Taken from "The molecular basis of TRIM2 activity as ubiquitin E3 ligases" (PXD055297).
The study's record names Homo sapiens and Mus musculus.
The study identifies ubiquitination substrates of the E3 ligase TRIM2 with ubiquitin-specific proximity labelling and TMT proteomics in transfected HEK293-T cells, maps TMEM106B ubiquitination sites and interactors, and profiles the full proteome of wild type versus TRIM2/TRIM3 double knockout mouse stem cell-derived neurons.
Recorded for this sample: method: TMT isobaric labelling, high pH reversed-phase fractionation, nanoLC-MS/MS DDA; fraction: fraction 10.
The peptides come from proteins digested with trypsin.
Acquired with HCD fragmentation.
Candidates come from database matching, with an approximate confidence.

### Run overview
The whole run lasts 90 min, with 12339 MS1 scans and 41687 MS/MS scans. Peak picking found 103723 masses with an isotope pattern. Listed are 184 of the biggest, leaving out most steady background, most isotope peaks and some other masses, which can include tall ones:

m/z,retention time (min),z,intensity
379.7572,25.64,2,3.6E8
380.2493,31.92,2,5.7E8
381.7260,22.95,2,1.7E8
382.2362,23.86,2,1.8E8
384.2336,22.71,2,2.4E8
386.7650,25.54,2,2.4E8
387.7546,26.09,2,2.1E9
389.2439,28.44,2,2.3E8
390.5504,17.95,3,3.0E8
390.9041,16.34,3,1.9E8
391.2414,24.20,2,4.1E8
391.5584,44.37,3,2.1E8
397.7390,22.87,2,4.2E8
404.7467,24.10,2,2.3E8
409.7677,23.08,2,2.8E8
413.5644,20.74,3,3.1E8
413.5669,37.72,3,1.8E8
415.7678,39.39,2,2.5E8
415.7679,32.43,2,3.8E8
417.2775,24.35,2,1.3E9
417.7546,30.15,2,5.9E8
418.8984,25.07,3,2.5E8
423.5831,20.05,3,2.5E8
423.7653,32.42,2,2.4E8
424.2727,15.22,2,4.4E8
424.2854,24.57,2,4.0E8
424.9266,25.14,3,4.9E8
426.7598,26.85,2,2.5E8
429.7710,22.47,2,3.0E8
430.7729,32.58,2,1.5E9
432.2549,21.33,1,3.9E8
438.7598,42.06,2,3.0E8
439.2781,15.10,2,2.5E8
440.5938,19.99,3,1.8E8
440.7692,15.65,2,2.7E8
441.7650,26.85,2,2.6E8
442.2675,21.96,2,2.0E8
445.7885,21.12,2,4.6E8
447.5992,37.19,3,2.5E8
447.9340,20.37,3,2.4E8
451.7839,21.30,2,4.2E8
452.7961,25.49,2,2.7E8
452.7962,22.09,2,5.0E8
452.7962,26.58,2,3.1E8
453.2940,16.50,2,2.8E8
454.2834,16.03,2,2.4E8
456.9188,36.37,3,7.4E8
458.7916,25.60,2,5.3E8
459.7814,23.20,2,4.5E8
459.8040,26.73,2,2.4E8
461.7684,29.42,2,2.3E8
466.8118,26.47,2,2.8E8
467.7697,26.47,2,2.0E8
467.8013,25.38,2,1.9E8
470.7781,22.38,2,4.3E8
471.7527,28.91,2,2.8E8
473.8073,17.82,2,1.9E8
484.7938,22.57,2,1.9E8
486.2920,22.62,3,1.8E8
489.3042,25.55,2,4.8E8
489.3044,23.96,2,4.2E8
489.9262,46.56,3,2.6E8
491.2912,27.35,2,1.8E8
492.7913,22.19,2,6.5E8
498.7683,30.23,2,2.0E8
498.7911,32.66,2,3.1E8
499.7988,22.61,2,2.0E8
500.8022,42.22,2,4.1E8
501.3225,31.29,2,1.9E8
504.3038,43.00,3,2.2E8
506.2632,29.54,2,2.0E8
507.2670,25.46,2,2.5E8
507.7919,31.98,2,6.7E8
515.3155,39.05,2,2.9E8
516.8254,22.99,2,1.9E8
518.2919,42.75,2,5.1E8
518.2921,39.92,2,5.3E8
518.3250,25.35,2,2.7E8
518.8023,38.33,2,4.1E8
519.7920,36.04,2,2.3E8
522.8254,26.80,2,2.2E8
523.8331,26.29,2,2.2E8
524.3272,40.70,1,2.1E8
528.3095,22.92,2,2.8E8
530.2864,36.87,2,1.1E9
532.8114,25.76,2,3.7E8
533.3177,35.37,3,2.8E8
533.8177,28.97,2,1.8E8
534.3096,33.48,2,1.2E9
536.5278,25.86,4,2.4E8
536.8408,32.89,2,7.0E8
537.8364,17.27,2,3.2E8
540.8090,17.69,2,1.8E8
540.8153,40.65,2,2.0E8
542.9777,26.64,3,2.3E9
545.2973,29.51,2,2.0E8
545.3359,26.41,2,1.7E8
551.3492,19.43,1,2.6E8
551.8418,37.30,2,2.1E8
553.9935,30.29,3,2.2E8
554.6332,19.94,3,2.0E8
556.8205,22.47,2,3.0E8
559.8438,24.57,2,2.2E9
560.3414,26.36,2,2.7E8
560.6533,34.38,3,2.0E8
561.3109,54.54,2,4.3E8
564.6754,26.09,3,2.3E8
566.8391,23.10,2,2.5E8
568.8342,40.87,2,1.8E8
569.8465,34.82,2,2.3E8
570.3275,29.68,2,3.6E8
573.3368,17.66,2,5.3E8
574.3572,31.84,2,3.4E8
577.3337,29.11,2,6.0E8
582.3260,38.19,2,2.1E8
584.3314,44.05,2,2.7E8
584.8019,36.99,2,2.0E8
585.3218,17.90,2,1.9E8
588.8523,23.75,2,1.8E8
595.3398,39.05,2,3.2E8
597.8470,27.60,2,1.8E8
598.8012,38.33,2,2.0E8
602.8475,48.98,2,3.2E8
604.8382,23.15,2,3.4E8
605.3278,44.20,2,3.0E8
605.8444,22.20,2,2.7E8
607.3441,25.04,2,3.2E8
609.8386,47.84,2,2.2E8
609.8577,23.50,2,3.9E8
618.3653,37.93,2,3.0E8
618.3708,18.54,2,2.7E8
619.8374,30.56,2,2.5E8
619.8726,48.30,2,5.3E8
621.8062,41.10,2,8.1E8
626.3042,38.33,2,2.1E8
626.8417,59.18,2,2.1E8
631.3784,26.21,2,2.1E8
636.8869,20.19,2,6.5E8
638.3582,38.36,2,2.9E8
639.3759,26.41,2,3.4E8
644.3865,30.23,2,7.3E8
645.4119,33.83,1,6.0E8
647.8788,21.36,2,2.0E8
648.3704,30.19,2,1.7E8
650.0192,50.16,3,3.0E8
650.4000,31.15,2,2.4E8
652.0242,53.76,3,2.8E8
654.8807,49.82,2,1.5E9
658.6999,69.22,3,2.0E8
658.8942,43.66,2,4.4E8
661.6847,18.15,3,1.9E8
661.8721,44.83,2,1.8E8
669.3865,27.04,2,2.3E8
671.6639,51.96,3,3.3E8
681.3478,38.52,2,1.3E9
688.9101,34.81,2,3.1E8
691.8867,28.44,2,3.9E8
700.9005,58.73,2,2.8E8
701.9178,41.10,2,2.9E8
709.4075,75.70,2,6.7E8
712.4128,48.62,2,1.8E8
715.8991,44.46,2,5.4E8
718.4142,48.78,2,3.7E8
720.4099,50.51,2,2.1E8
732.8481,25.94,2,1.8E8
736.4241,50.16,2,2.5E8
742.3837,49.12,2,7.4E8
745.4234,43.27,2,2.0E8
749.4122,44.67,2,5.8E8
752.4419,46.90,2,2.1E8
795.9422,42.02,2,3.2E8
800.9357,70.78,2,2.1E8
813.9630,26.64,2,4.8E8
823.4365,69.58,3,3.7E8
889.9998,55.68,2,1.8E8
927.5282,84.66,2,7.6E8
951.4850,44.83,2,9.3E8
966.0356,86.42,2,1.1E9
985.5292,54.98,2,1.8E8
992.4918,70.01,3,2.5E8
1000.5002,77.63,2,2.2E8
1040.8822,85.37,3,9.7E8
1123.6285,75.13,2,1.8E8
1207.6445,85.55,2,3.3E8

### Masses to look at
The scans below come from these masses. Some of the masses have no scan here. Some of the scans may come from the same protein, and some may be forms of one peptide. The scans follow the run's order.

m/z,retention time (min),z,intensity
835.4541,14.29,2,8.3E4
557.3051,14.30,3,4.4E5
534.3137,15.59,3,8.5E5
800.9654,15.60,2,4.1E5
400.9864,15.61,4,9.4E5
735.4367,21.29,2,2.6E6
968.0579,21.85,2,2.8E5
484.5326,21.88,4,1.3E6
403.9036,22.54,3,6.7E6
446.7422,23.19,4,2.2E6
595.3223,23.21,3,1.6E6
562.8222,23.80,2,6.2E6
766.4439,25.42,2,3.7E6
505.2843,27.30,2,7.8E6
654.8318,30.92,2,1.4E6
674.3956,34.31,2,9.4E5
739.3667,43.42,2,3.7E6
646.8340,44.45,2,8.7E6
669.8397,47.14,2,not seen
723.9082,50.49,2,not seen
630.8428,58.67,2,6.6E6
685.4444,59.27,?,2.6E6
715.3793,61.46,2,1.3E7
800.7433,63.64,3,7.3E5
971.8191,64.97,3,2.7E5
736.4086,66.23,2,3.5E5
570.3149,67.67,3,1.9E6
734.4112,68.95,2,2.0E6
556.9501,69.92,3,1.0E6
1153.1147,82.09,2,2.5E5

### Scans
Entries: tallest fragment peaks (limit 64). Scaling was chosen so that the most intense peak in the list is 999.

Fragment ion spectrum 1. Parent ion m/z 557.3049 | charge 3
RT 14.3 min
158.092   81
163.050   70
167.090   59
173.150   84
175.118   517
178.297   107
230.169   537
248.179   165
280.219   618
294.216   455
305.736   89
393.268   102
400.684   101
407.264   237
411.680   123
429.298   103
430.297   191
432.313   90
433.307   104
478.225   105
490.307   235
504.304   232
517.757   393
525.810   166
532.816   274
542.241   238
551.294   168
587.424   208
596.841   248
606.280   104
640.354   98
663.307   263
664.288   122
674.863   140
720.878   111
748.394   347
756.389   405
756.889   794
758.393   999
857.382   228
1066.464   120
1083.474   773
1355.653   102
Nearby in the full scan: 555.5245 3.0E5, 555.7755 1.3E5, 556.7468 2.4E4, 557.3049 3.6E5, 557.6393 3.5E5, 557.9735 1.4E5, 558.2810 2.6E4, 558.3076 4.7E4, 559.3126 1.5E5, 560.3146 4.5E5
Possible peptides:
1) (+229.16)-K(+229.16)PEGHGQSSER: secure
From: Nuclear speckle splicing regulatory protein 1 (Nsrp1, Q5NCR9)
Marked peaks: 158.092 = y1-NH3, 175.118 = y1, 230.169 = cleaved tag, 294.216 = b1(2+), 400.684 = y7(2+), 407.264 = b3(2+), 478.225 = y4, 504.304 = b5(2+), 532.816 = b6(2+), 542.241 = y10(2+), 551.294 = prec-H2O(3+), 587.424 = b1, 596.841 = b7(2+), 606.280 = y5, 640.354 = b8(2+), 663.307 = y6, 674.863 = b9-H2O(2+), 748.394 = b10(2+), 857.382 = y8, 1083.474 = y10

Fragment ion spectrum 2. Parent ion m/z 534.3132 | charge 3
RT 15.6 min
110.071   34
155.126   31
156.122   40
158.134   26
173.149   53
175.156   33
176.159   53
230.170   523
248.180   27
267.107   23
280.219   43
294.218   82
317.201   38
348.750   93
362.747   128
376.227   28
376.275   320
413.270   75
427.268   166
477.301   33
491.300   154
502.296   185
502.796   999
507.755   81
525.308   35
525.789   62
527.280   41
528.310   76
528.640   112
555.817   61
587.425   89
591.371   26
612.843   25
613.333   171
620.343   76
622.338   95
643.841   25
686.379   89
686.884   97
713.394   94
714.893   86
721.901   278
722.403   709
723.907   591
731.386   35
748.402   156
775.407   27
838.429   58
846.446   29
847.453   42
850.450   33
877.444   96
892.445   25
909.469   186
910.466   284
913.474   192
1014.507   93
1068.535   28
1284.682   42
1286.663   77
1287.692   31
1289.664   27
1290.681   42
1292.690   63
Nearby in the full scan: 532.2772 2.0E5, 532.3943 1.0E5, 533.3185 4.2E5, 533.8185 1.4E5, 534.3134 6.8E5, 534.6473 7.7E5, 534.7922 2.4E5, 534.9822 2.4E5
Possible peptides:
1) (+229.16)-K(+229.16)HEQEDK(+229.16): secure
From: Nuclear speckle splicing regulatory protein 1 (Nsrp1, Q5NCR9)
Marked peaks: 110.071 = Imm-H, 230.170 = cleaved tag, 294.218 = b1(2+), 362.747 = b2(2+), 376.275 = y1, 427.268 = b3(2+), 491.300 = y2, 507.755 = y6(2+), 528.310 = prec-H2O(3+), 528.640 = prec-NH3(3+), 555.817 = b5(2+), 587.425 = b1, 613.333 = b6(2+), 620.343 = y3, 748.402 = y4, 877.444 = y5, 1014.507 = y6

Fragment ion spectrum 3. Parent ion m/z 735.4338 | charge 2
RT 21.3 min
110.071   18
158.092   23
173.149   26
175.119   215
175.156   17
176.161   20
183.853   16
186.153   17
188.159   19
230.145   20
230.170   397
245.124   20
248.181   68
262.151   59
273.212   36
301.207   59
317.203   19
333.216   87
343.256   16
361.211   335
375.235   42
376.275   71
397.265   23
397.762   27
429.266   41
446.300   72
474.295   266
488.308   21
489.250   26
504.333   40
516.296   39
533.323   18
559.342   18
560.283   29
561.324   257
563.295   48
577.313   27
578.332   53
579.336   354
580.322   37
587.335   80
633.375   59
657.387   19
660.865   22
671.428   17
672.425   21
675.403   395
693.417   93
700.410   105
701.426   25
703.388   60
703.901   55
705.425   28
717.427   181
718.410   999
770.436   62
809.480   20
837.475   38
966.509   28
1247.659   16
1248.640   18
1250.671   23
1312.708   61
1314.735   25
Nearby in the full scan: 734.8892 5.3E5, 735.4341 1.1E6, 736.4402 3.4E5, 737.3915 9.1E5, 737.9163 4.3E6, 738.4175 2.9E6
Possible peptides:
1) (+229.16)-AQSALHEQK(+229.16): probable
From: CUGBP Elav-like family member 6 (Celf6, Q7TN33) (or a close relative)
Marked peaks: 110.071 = Imm-H, 230.170 = cleaved tag, 273.212 = a1, 301.207 = b1, 376.275 = y1, 429.266 = b2, 488.308 = a3, 504.333 = y2, 516.296 = b3, 559.342 = a4, 587.335 = b4, 633.375 = y3, 672.425 = a5, 700.410 = b5, 770.436 = y4, 809.480 = a6, 837.475 = b6, 966.509 = b7

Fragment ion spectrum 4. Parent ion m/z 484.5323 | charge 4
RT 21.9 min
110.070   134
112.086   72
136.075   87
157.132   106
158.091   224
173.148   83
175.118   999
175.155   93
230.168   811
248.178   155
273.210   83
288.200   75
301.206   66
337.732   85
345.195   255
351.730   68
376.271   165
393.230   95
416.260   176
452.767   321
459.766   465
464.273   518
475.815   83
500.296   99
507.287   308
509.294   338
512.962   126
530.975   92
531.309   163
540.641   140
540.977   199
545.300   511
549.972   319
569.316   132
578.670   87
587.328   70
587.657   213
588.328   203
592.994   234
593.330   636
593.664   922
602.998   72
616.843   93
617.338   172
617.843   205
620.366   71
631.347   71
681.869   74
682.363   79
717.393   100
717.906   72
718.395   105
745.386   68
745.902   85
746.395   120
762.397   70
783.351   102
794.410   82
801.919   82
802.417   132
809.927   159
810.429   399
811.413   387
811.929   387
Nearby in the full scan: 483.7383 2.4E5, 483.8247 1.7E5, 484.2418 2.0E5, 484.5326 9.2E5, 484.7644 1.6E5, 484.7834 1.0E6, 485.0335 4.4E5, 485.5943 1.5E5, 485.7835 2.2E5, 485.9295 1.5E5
Possible peptides:
1) (+229.16)-DK(+229.16)TDK(+229.16)DEQIR: secure
From: DNA repair protein RAD50 (Rad50, P70388)
Marked peaks: 112.086 = Imm-R-NH3, 158.091 = y1-NH3, 175.118 = y1, 230.168 = cleaved tag, 288.200 = y2, 345.195 = b1, 351.730 = b2(2+), 416.260 = y3, 459.766 = b4(2+), 464.273 = b6(3+), 507.287 = b7(3+), 509.294 = y6(2+), 530.975 = y9(3+), 531.309 = y9(3+) isotope, 545.300 = y4, 549.972 = b8(3+), 617.338 = y8(2+), 617.843 = y8(2+) isotope

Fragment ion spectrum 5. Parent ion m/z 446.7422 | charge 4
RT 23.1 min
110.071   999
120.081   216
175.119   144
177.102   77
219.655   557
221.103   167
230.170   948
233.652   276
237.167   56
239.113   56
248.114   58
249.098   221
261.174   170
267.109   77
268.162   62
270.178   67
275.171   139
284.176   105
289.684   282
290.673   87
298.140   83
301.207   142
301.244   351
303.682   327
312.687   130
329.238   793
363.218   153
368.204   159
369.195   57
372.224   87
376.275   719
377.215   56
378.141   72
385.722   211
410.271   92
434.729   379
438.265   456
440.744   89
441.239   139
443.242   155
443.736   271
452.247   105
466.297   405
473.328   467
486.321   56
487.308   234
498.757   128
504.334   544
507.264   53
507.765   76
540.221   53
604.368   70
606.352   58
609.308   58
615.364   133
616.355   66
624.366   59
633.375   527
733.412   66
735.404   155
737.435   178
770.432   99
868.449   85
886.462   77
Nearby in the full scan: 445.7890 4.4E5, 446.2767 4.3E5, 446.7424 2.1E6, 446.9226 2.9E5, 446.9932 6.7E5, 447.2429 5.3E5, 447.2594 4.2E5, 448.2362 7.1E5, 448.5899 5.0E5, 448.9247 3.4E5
Possible peptides:
1) (+229.16)-VHTGFDQHEQK(+229.16): secure
From: Serine/threonine-protein kinase PAK 4 (Pak4, Q8BTW9)
Marked peaks: 110.071 = Imm-H, 120.081 = Imm-F, 221.103 = internal HT-H2O, 230.170 = cleaved tag, 233.652 = b2(2+), 239.113 = internal HT, 249.098 = internal HE-H2O, 267.109 = internal HE, 275.171 = b3-H2O(2+), 284.176 = b3(2+), 301.244 = a1, 303.682 = b4-H2O(2+), 312.687 = b4(2+), 329.238 = b1, 376.275 = y1, 377.215 = b5-H2O(2+), 385.722 = y4(2+), 434.729 = b6-H2O(2+), 440.744 = y5-H2O(2+), 441.239 = y5-NH3(2+), 443.736 = b6(2+), 466.297 = b2, 486.321 = y2-H2O, 487.308 = y2-NH3, 498.757 = b7-H2O(2+), 504.334 = y2, 507.264 = y6(2+), 507.765 = b7(2+), 606.352 = b4-H2O, 609.308 = y8(2+), 615.364 = y3-H2O, 616.355 = y3-NH3, 624.366 = b4, 633.375 = y3, 770.432 = y4, 868.449 = b6-H2O, 886.462 = b6

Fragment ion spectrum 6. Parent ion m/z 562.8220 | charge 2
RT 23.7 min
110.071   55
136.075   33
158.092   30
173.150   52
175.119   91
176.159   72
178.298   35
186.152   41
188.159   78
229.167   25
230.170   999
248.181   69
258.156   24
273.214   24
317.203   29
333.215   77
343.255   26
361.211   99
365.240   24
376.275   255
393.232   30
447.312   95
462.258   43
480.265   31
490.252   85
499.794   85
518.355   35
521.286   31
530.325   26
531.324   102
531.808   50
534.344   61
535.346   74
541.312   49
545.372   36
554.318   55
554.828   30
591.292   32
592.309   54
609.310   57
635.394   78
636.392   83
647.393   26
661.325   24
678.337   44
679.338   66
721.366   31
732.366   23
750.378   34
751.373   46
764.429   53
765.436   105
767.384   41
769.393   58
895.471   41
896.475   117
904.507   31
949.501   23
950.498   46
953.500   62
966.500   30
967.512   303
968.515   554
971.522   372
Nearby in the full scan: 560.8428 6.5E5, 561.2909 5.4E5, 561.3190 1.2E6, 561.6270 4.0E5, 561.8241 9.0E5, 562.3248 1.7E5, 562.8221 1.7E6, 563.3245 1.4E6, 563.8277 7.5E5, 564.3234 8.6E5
Possible peptides: unassigned

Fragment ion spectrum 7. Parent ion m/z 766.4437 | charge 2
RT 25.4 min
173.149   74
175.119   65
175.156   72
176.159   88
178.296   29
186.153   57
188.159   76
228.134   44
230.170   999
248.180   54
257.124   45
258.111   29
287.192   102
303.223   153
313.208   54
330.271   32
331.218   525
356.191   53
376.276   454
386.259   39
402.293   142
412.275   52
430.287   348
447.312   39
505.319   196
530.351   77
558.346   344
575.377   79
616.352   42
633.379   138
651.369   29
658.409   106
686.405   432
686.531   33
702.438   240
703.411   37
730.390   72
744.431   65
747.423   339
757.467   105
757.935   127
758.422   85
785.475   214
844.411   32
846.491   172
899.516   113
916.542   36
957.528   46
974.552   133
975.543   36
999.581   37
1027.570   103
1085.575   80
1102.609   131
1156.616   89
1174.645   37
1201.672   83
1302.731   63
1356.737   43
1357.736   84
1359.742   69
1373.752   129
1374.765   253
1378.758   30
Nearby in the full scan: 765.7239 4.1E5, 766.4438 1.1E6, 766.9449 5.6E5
Possible peptides:
1) (+229.16)-TVQQVNQEK(+229.16): secure
From: DNA repair protein RAD50 (Rad50, P70388)
Marked peaks: 228.134 = internal VQ, 230.170 = cleaved tag, 257.124 = internal QQ, 258.111 = internal QE, 303.223 = a1, 331.218 = b1, 356.191 = internal VQQ, 376.276 = y1, 402.293 = a2, 412.275 = b2-H2O, 430.287 = b2, 505.319 = y2, 530.351 = a3, 558.346 = b3, 616.352 = y3-NH3, 633.379 = y3, 658.409 = a4, 686.405 = b4, 730.390 = y4-NH3, 747.423 = y4, 757.935 = prec-NH3(2+), 785.475 = b5, 846.491 = y5, 899.516 = b6, 957.528 = y6-NH3, 974.552 = y6, 999.581 = a7, 1027.570 = b7, 1085.575 = y7-NH3, 1102.609 = y7, 1156.616 = b8, 1201.672 = y8

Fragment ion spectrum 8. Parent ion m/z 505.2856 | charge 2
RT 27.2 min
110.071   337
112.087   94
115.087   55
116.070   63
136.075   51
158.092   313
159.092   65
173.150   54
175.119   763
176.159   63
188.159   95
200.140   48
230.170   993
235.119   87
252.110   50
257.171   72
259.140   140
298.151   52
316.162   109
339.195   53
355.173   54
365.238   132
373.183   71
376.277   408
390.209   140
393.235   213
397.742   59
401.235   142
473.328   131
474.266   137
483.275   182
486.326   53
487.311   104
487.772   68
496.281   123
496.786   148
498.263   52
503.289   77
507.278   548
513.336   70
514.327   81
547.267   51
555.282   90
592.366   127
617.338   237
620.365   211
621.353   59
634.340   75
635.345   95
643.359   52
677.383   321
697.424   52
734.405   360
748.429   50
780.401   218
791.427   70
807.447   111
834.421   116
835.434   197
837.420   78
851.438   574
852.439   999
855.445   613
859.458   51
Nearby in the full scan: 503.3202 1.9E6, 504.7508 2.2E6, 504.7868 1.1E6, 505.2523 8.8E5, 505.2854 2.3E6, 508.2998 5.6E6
Possible peptides:
1) (+229.16)-YNLGGTR: secure
From: Keratin, type II cytoskeletal 75 (Krt75, Q8BGZ7) (or a close relative), a common contaminant
Marked peaks: 112.087 = Imm-R-NH3, 136.075 = Imm-Y, 158.092 = y1-NH3, 175.119 = y1, 230.170 = cleaved tag, 259.140 = y2-NH3, 316.162 = y3-NH3, 365.238 = a1, 373.183 = y4-NH3, 390.209 = y4, 393.235 = b1, 496.281 = prec-H2O(2+), 496.786 = prec-H2O(2+) isotope, 503.289 = y5, 507.278 = b2, 592.366 = a3, 617.338 = y6, 620.365 = b3, 677.383 = b4, 734.405 = b5

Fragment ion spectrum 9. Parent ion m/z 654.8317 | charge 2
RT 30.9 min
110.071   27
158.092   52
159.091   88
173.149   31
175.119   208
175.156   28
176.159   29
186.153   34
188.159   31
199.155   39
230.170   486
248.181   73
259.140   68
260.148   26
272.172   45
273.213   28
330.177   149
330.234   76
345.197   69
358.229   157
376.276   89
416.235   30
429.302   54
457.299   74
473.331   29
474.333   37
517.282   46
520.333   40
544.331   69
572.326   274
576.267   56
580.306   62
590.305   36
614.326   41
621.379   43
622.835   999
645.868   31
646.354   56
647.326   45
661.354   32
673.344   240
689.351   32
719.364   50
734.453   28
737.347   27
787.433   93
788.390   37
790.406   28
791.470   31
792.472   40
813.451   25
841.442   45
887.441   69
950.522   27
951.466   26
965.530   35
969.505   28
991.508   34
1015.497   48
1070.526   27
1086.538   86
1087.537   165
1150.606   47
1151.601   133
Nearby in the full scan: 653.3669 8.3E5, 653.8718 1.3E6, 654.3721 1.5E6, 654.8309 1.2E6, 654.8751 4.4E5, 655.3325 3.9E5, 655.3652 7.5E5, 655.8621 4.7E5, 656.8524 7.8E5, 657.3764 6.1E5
Possible peptides:
1) (+229.16)-QVDM(+15.99)WQTR: secure
From: Transmembrane protein 65 (Tmem65, Q4VAE3)
Marked peaks: 158.092 = y1-NH3, 159.091 = Imm-W, 175.119 = y1, 230.170 = cleaved tag, 259.140 = y2-NH3, 330.234 = a1, 358.229 = b1, 429.302 = a2, 457.299 = b2, 544.331 = a3, 572.326 = b3, 590.305 = y4, 622.835 = prec-CH4SO(2+), 673.344 = y5-CH4SO, 719.364 = b4, 737.347 = y5, 841.442 = b5-CH4SO, 887.441 = b5-H2O, 969.505 = b6-CH4SO, 1015.497 = b6-H2O
Further peaks fit a co-eluting peptide: (+229.16)-DAC(+57.02)LTGSK(+229.16) (2+), giving 376.276 = y1, 416.235 = b2, 520.333 = y3, 576.267 = b3, 621.379 = y4, 689.351 = b4, 965.530 = y7

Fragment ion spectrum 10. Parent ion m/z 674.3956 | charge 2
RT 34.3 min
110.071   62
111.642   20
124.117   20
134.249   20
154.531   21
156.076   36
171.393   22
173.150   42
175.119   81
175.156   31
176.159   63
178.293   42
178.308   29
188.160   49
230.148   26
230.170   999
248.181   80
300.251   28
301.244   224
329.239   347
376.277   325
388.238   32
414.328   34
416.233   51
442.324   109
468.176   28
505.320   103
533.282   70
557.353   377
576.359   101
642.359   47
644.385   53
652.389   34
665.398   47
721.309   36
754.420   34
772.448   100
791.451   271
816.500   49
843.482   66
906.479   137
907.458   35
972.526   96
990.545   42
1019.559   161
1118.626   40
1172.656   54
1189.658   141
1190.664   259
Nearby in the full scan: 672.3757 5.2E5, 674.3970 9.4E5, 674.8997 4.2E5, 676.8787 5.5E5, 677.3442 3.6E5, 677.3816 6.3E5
Possible peptides:
1) (+229.16)-VIDSQAEK(+229.16): secure
From: TNF receptor-associated factor 3 (Traf3, Q60803)
Marked peaks: 230.170 = cleaved tag, 301.244 = a1, 329.239 = b1, 376.277 = y1, 414.328 = a2, 442.324 = b2, 505.320 = y2, 557.353 = b3, 576.359 = y3, 644.385 = b4, 665.398 = prec-H2O(2+), 772.448 = b5, 791.451 = y5, 843.482 = b6, 906.479 = y6, 972.526 = b7, 1019.559 = y7

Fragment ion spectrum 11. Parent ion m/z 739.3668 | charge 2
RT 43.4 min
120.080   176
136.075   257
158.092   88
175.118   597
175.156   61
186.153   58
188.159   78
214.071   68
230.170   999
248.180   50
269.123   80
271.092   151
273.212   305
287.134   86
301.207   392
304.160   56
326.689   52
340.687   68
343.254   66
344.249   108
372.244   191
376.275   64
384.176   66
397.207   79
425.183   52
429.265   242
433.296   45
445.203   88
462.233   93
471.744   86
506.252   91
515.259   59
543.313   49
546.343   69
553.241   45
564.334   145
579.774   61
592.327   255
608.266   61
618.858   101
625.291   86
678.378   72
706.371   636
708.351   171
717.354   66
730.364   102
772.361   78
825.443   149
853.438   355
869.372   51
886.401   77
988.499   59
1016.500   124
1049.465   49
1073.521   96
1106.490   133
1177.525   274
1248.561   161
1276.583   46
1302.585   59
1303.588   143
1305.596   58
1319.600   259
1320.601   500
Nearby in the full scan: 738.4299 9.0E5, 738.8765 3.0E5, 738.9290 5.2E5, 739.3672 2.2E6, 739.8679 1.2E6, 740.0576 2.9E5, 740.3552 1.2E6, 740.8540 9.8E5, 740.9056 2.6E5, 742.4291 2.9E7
Possible peptides:
1) (+229.16)-AAGYNFYGTER: secure
From: DNA-directed RNA polymerase I subunit RPA2 (Polr1b, P70700)
Marked peaks: 120.080 = Imm-F, 136.075 = Imm-Y, 158.092 = y1-NH3, 175.118 = y1, 230.170 = cleaved tag, 273.212 = a1, 287.134 = y2-NH3, 301.207 = b1, 304.160 = y2, 344.249 = a2, 372.244 = b2, 425.183 = internal YNF, 429.265 = b3, 445.203 = y4-NH3, 462.233 = y4, 564.334 = a4, 592.327 = b4, 608.266 = y5-NH3, 625.291 = y5, 678.378 = a5, 706.371 = b5, 730.364 = prec-H2O(2+), 772.361 = y6, 825.443 = a6, 853.438 = b6, 869.372 = y7-NH3, 886.401 = y7, 1016.500 = b7, 1049.465 = y8, 1073.521 = b8, 1106.490 = y9, 1177.525 = y10

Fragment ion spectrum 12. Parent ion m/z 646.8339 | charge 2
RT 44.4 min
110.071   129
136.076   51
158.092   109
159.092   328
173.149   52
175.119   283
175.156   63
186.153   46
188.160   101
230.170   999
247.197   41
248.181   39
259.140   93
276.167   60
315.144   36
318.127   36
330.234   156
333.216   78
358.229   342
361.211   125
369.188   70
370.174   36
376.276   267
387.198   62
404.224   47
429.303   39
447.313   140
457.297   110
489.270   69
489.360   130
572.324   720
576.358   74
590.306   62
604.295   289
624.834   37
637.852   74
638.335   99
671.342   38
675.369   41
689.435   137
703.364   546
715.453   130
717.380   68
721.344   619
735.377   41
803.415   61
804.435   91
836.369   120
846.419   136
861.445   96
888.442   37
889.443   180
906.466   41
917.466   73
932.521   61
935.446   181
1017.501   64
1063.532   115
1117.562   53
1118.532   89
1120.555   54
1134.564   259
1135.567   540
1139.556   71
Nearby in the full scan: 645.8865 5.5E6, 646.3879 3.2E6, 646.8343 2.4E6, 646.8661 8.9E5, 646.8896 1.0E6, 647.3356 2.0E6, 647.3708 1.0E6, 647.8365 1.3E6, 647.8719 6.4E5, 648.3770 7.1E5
Relative to scan 9, this peptide measures about 16.00 Da lighter. Recurring here: that scan's b1, b2, b3, y1 and y4. Moved by the same mass: that scan's b4 to 703.364, y5 to 721.344.
Possible peptides:
1) (+229.16)-QVDMWQTR: secure
From: Transmembrane protein 65 (Tmem65, Q4VAE3)
Marked peaks: 158.092 = y1-NH3, 159.092 = Imm-W, 175.119 = y1, 230.170 = cleaved tag, 259.140 = y2-NH3, 276.167 = y2, 315.144 = internal WQ, 318.127 = internal MW, 330.234 = a1, 358.229 = b1, 387.198 = y3-NH3, 404.224 = y3, 429.303 = a2, 457.297 = b2, 572.324 = b3, 590.306 = y4, 675.369 = a4, 703.364 = b4, 721.344 = y5, 836.369 = y6, 861.445 = a5, 889.443 = b5, 935.446 = y7, 1017.501 = b6

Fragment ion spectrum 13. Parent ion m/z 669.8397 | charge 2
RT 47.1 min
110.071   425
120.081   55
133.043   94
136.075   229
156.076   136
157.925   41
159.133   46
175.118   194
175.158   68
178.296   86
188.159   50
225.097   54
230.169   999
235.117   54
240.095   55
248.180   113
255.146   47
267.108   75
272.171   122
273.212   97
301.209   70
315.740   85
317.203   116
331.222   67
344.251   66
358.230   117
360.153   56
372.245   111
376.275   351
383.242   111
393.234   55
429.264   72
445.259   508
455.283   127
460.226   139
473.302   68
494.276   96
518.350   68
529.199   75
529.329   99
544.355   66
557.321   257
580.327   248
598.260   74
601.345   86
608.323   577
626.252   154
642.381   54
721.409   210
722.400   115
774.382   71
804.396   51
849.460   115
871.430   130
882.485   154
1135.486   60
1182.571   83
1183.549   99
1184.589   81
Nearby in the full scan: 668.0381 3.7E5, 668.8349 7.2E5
Possible peptides: unknown

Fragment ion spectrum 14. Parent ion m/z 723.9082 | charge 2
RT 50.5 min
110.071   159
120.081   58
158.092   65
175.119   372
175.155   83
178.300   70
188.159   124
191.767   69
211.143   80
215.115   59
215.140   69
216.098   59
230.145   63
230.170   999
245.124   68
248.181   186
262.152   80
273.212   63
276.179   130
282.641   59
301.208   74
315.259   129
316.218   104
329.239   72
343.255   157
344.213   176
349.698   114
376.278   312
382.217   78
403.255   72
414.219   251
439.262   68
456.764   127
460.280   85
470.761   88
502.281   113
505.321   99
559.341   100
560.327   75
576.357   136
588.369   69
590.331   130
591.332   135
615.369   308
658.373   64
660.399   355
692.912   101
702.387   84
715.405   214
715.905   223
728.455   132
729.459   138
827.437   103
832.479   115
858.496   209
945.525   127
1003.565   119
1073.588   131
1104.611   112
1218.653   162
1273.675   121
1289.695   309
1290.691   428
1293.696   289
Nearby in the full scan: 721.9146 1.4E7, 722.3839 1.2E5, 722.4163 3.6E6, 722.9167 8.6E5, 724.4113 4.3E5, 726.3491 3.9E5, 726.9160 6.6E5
Possible peptides:
1) (+229.16)-NTGLLESQLSR: secure
From: TNF receptor-associated factor 3 (Traf3, Q60803)
Marked peaks: 158.092 = y1-NH3, 175.119 = y1, 230.170 = cleaved tag, 245.124 = y2-NH3, 262.152 = y2, 316.218 = a1, 344.213 = b1, 502.281 = b3, 590.331 = y5, 615.369 = b4, 715.405 = prec-NH3(2+), 715.905 = prec-NH3(2+) isotope, 728.455 = b5, 945.525 = y8

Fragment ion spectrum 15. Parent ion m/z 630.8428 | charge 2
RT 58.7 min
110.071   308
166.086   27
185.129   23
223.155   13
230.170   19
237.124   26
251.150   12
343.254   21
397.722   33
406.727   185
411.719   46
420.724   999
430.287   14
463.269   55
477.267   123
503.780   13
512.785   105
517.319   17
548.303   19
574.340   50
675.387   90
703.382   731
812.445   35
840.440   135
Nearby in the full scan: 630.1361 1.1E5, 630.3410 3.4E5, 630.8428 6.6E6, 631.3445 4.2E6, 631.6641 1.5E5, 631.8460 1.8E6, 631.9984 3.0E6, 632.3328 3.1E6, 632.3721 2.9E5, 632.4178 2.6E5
Possible peptides:
1) (+229.16)-LSSGEHIAAF: secure
From: Complex I assembly factor ACAD9, mitochondrial (Acad9, Q8JZN5)
Marked peaks: 110.071 = Imm-H, 166.086 = y1, 185.129 = internal IA, 223.155 = internal HI-CO, 230.170 = cleaved tag, 237.124 = y2, 251.150 = internal HI, 343.254 = b1, 411.719 = b6-H2O(2+), 420.724 = b6(2+), 430.287 = b2, 477.267 = b7(2+), 503.780 = b8-H2O(2+), 512.785 = b8(2+), 517.319 = b3, 548.303 = b9(2+), 574.340 = b4, 675.387 = a5, 703.382 = b5, 812.445 = a6, 840.440 = b6

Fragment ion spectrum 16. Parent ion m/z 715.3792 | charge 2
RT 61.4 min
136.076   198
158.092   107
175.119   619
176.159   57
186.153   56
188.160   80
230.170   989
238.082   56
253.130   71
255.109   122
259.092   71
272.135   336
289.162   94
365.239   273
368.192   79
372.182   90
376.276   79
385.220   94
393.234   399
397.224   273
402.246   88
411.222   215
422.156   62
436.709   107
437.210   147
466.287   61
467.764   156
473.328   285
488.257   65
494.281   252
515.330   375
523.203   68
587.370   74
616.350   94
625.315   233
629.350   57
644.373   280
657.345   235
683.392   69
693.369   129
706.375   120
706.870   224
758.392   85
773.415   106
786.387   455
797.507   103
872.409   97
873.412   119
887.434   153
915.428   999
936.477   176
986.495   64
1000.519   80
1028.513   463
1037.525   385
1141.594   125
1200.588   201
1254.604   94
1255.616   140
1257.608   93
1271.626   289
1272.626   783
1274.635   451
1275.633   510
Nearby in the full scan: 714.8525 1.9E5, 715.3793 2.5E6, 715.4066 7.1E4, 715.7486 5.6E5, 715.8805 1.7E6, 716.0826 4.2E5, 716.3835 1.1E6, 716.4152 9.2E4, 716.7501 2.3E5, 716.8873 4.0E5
Possible peptides:
1) (+229.16)-YTYEELLNR: secure
From: Eukaryotic translation initiation factor 2 subunit 2 (Eif2s2, Q99L45)
Marked peaks: 136.076 = Imm-Y, 158.092 = y1-NH3, 175.119 = y1, 230.170 = cleaved tag, 259.092 = internal EE, 272.135 = y2-NH3, 289.162 = y2, 365.239 = a1, 385.220 = y3-NH3, 393.234 = b1, 402.246 = y3, 422.156 = internal YEE, 466.287 = a2, 494.281 = b2, 515.330 = y4, 523.203 = internal TYEE, 629.350 = a3, 644.373 = y5, 657.345 = b3, 706.375 = prec-H2O(2+), 706.870 = prec-NH3(2+), 758.392 = a4, 773.415 = y6, 786.387 = b4, 887.434 = a5, 915.428 = b5, 936.477 = y7, 1000.519 = a6, 1028.513 = b6, 1037.525 = y8, 1141.594 = b7

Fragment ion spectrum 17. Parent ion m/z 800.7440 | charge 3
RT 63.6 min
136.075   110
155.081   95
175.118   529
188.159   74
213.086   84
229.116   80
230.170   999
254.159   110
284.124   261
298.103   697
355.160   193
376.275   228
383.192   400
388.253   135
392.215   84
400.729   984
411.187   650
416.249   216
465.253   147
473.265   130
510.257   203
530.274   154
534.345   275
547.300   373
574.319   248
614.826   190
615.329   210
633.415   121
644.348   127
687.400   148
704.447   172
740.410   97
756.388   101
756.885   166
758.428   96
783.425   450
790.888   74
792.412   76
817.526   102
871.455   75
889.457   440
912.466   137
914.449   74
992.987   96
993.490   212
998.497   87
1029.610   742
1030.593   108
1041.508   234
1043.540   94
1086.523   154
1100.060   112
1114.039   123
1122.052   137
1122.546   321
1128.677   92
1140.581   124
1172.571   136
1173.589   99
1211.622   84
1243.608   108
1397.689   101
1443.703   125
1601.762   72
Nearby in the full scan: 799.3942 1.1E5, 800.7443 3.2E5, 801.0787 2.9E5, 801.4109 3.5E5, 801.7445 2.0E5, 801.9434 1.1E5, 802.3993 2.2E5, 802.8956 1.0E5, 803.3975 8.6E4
Possible peptides:
1) (+229.16)-WGTLDSPGEAVEEPRPQFR: secure
From: Anoctamin-8 (Ano8, Q6PB70)
Marked peaks: 155.081 = internal PG, 175.118 = y1, 229.116 = internal LD, 230.170 = cleaved tag, 254.159 = internal PR, 284.124 = internal PGE, 355.160 = internal PGEA, 388.253 = a1, 392.215 = y6-NH3(2+), 400.729 = y6(2+), 416.249 = b1, 465.253 = y7(2+), 473.265 = b2, 530.274 = y4-NH3, 547.300 = y4, 574.319 = b3, 614.826 = y10(2+), 615.329 = y10(2+) isotope, 687.400 = b4, 756.388 = y13(2+), 756.885 = y13(2+) isotope, 783.425 = y6-NH3, 790.888 = y14-H2O(2+), 871.455 = b6-H2O, 889.457 = b6, 912.466 = y7-NH3, 992.987 = y18(2+), 993.490 = y18(2+) isotope, 1041.508 = y8-NH3, 1043.540 = b8, 1140.581 = y9-NH3, 1172.571 = b9, 1211.622 = y10-NH3, 1243.608 = b10, 1397.689 = y12-NH3

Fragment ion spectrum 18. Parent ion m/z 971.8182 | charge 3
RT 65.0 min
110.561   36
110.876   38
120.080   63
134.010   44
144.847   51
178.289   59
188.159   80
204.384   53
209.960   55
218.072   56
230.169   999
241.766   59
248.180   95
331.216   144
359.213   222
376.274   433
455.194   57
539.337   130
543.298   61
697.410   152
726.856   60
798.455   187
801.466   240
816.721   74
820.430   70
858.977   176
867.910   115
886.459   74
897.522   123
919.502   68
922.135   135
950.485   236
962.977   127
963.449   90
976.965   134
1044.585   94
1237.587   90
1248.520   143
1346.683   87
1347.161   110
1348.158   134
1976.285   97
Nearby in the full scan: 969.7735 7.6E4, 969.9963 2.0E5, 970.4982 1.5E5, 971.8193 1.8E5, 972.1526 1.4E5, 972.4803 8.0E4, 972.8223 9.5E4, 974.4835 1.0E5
Possible peptides:
1) (+229.16)-EM(+15.99)ENGEFDDK(+229.16)EAFVTSAYK(+229.16): secure
From: Nuclear speckle splicing regulatory protein 1 (Nsrp1, Q5NCR9)
Marked peaks: 120.080 = Imm-F, 230.169 = cleaved tag, 331.216 = a1, 359.213 = b1, 376.274 = y1, 539.337 = y2, 697.410 = y4, 798.455 = y5, 801.466 = y10(2+), 858.977 = y11(2+), 897.522 = y6, 950.485 = prec-CH4SO(3+), 1044.585 = y7, 1248.520 = b9-CH4SO

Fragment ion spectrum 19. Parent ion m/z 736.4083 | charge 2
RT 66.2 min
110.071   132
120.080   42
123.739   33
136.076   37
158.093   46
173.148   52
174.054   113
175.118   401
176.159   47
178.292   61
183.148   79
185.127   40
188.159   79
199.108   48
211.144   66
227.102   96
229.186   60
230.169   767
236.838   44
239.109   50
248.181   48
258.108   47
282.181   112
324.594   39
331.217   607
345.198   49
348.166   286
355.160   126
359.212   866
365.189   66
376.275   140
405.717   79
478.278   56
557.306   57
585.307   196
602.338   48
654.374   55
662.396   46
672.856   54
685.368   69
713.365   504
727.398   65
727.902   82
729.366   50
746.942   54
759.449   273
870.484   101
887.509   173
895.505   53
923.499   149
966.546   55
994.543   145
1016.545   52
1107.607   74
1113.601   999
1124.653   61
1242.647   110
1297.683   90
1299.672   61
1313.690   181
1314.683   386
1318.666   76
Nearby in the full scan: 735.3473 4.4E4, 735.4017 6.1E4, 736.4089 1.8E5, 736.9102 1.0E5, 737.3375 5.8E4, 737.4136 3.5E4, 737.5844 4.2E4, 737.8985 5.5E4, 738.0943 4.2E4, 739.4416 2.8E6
Possible peptides:
1) (+229.16)-EPEQPLALW(+3.99)R: probable
From: Lysophosphatidylcholine acyltransferase 1 (Lpcat1, Q3TFD2)
Marked peaks: 158.093 = y1-NH3, 175.118 = y1, 183.148 = internal PL-CO, 185.127 = internal LA, 199.108 = internal PE-CO, 211.144 = internal PL, 227.102 = internal PE, 230.169 = cleaved tag, 258.108 = internal EQ, 282.181 = internal PLA, 331.217 = a1, 348.166 = y2-NH3, 355.160 = internal PEQ, 359.212 = b1, 365.189 = y2, 478.278 = y3, 557.306 = y9(2+), 585.307 = b3, 662.396 = y5, 685.368 = a4, 713.365 = b4, 727.398 = prec-H2O(2+), 727.902 = prec-NH3(2+), 759.449 = y6, 870.484 = y7-NH3, 887.509 = y7, 895.505 = a6, 923.499 = b6, 966.546 = a7, 994.543 = b7, 1016.545 = y8, 1107.607 = b8, 1113.601 = y9, 1297.683 = b9

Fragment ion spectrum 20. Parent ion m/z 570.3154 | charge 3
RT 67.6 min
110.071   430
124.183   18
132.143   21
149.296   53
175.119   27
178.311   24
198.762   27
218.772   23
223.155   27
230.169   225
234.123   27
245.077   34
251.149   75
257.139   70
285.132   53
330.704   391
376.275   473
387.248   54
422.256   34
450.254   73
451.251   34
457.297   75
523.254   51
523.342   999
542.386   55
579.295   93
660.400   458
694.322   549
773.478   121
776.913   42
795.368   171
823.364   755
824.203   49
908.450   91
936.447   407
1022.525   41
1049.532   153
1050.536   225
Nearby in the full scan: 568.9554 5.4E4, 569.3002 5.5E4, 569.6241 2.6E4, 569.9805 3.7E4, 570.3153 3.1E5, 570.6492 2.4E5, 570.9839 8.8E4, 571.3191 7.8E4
Possible peptides:
1) (+229.16)-GYEDEILHFK(+229.16): secure
From: DNA repair protein RAD50 (Rad50, P70388)
Marked peaks: 110.071 = Imm-H, 223.155 = internal LH-CO, 230.169 = cleaved tag, 245.077 = internal ED, 251.149 = internal LH, 257.139 = internal HF-CO, 285.132 = internal HF, 330.704 = y3(2+), 376.275 = y1, 387.248 = y4(2+), 422.256 = a2, 450.254 = b2, 523.342 = y2, 579.295 = b3, 660.400 = y3, 694.322 = b4, 773.478 = y4, 795.368 = a5, 823.364 = b5, 908.450 = a6, 936.447 = b6, 1049.532 = b7

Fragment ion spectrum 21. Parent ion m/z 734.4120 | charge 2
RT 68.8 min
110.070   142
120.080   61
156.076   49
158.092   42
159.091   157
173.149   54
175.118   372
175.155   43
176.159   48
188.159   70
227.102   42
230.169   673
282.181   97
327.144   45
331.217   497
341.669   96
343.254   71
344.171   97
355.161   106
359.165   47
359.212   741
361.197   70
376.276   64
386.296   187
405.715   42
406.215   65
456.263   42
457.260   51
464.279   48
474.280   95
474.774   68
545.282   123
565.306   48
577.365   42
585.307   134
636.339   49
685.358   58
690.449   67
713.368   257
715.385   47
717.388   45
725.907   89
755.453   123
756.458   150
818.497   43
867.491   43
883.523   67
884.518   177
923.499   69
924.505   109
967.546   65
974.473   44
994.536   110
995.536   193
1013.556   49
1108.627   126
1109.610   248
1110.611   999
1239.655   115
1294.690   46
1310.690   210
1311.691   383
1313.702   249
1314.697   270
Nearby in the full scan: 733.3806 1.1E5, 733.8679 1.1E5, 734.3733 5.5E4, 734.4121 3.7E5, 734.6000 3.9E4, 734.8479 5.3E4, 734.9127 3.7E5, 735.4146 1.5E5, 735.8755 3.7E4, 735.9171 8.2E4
Relative to scan 19, the neutral mass is about 3.99 Da lighter. Recurring here: that scan's b1, b3, b4, b6, b7 and y1. Moved by the same mass: scan 19's y2 to 361.197, y3 to 474.280, y6 to 755.453, y9 to 1109.610.
Possible peptides:
1) (+229.16)-EPEQPLALWR: secure
From: Lysophosphatidylcholine acyltransferase 1 (Lpcat1, Q3TFD2)
Marked peaks: 158.092 = y1-NH3, 159.091 = Imm-W, 175.118 = y1, 230.169 = cleaved tag, 282.181 = internal PLA, 331.217 = a1, 344.171 = y2-NH3, 355.161 = internal PEQ, 359.212 = b1, 361.197 = y2, 456.263 = b2, 474.280 = y3, 585.307 = b3, 713.368 = b4, 755.453 = y6, 923.499 = b6, 994.536 = b7, 995.536 = y8-NH3, 1109.610 = y9

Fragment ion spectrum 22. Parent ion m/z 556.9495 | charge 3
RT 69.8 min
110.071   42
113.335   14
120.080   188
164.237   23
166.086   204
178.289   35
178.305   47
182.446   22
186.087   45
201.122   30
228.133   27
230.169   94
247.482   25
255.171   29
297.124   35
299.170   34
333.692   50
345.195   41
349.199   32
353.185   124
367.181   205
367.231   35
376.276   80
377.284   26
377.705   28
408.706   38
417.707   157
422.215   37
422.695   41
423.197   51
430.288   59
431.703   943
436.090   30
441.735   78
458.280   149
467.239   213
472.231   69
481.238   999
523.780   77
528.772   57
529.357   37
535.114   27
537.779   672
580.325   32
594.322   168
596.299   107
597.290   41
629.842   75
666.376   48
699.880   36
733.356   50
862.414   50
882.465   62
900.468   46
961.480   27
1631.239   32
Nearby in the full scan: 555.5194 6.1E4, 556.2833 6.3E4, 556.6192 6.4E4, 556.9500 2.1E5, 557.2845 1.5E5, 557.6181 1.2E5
Possible peptides:
1) (+229.16)-NHDHEVLLANMF: secure
From: Complex I assembly factor ACAD9, mitochondrial (Acad9, Q8JZN5)
Marked peaks: 110.071 = Imm-H, 120.080 = Imm-F, 166.086 = y1, 186.087 = internal AN, 230.169 = cleaved tag, 297.124 = y2, 299.170 = internal LAN, 367.181 = b4(2+), 422.695 = b5-H2O(2+), 431.703 = b5(2+), 472.231 = b6-H2O(2+), 481.238 = b6(2+), 528.772 = b7-H2O(2+), 537.779 = b7(2+), 594.322 = b8(2+), 596.299 = b3, 629.842 = b9(2+), 733.356 = b4

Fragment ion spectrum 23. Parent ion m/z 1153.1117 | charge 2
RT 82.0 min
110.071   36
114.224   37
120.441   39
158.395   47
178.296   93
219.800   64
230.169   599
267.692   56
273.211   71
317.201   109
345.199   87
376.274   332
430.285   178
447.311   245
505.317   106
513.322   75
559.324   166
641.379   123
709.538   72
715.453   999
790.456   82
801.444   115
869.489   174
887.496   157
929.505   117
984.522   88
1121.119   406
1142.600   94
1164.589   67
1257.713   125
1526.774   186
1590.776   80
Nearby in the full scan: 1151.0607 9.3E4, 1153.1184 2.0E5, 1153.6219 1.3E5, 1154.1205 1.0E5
Possible peptides: unknown

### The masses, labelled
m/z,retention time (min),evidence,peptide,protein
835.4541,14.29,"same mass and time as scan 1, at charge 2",(+229.16)-K(+229.16)PEGHGQSSER,Nsrp1
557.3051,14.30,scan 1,(+229.16)-K(+229.16)PEGHGQSSER,Nsrp1
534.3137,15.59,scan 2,(+229.16)-K(+229.16)HEQEDK(+229.16),Nsrp1
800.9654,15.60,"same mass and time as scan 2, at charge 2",(+229.16)-K(+229.16)HEQEDK(+229.16),Nsrp1
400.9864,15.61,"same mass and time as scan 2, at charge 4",(+229.16)-K(+229.16)HEQEDK(+229.16),Nsrp1
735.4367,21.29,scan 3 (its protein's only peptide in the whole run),(+229.16)-AQSALHEQK(+229.16),Celf6 (or a close relative) (rests on one peptide)
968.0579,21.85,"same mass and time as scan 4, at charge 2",(+229.16)-DK(+229.16)TDK(+229.16)DEQIR,Rad50
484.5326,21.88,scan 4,(+229.16)-DK(+229.16)TDK(+229.16)DEQIR,Rad50
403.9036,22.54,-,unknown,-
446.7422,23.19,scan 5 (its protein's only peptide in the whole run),(+229.16)-VHTGFDQHEQK(+229.16),Pak4 (rests on one peptide)
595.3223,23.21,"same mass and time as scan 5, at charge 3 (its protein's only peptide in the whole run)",(+229.16)-VHTGFDQHEQK(+229.16),Pak4 (rests on one peptide)
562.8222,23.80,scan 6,unknown,-
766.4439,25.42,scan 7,(+229.16)-TVQQVNQEK(+229.16),Rad50
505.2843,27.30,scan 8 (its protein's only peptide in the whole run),(+229.16)-YNLGGTR,"Krt75 (or a close relative), a contaminant (rests on one peptide)"
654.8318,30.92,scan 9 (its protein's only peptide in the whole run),(+229.16)-QVDM(+15.99)WQTR,Tmem65 (rests on one peptide)
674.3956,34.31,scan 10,(+229.16)-VIDSQAEK(+229.16),Traf3
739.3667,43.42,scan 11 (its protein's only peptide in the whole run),(+229.16)-AAGYNFYGTER,Polr1b (rests on one peptide)
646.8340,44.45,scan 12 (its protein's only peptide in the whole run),(+229.16)-QVDMWQTR,Tmem65 (rests on one peptide)
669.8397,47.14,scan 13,unknown,-
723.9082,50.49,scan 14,(+229.16)-NTGLLESQLSR,Traf3
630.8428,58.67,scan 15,(+229.16)-LSSGEHIAAF,Acad9
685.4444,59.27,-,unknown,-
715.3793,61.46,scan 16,(+229.16)-YTYEELLNR,Eif2s2
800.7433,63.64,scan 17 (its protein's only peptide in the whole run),(+229.16)-WGTLDSPGEAVEEPRPQFR,Ano8 (rests on one peptide)
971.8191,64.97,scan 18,(+229.16)-EM(+15.99)ENGEFDDK(+229.16)EAFVTSAYK(+229.16),Nsrp1
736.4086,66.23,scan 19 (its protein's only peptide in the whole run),(+229.16)-EPEQPLALW(+3.99)R,Lpcat1 (rests on one peptide)
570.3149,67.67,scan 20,(+229.16)-GYEDEILHFK(+229.16),Rad50
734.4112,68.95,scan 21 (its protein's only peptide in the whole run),(+229.16)-EPEQPLALWR,Lpcat1 (rests on one peptide)
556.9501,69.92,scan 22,(+229.16)-NHDHEVLLANMF,Acad9
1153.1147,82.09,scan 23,unknown,-

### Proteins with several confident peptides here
- Scans 1, 2 and 18: 3 peptides of Nuclear speckle splicing regulatory protein 1 (Nsrp1, Q5NCR9). These scans cover residues 130-148, 351-357 and 425-435 of its 542 residues.
- Scans 4, 7 and 20: 3 peptides of DNA repair protein RAD50 (Rad50, P70388). These scans cover residues 544-553, 824-832 and 1080-1089 of its 1312 residues.
- Scans 10 and 14: 2 peptides of TNF receptor-associated factor 3 (Traf3, Q60803). These scans cover residues 321-328 and 376-386 of its 567 residues.
- Scans 15 and 22: 2 peptides of Complex I assembly factor ACAD9, mitochondrial (Acad9, Q8JZN5). These scans cover residues 173-182 and 564-575 of its 625 residues.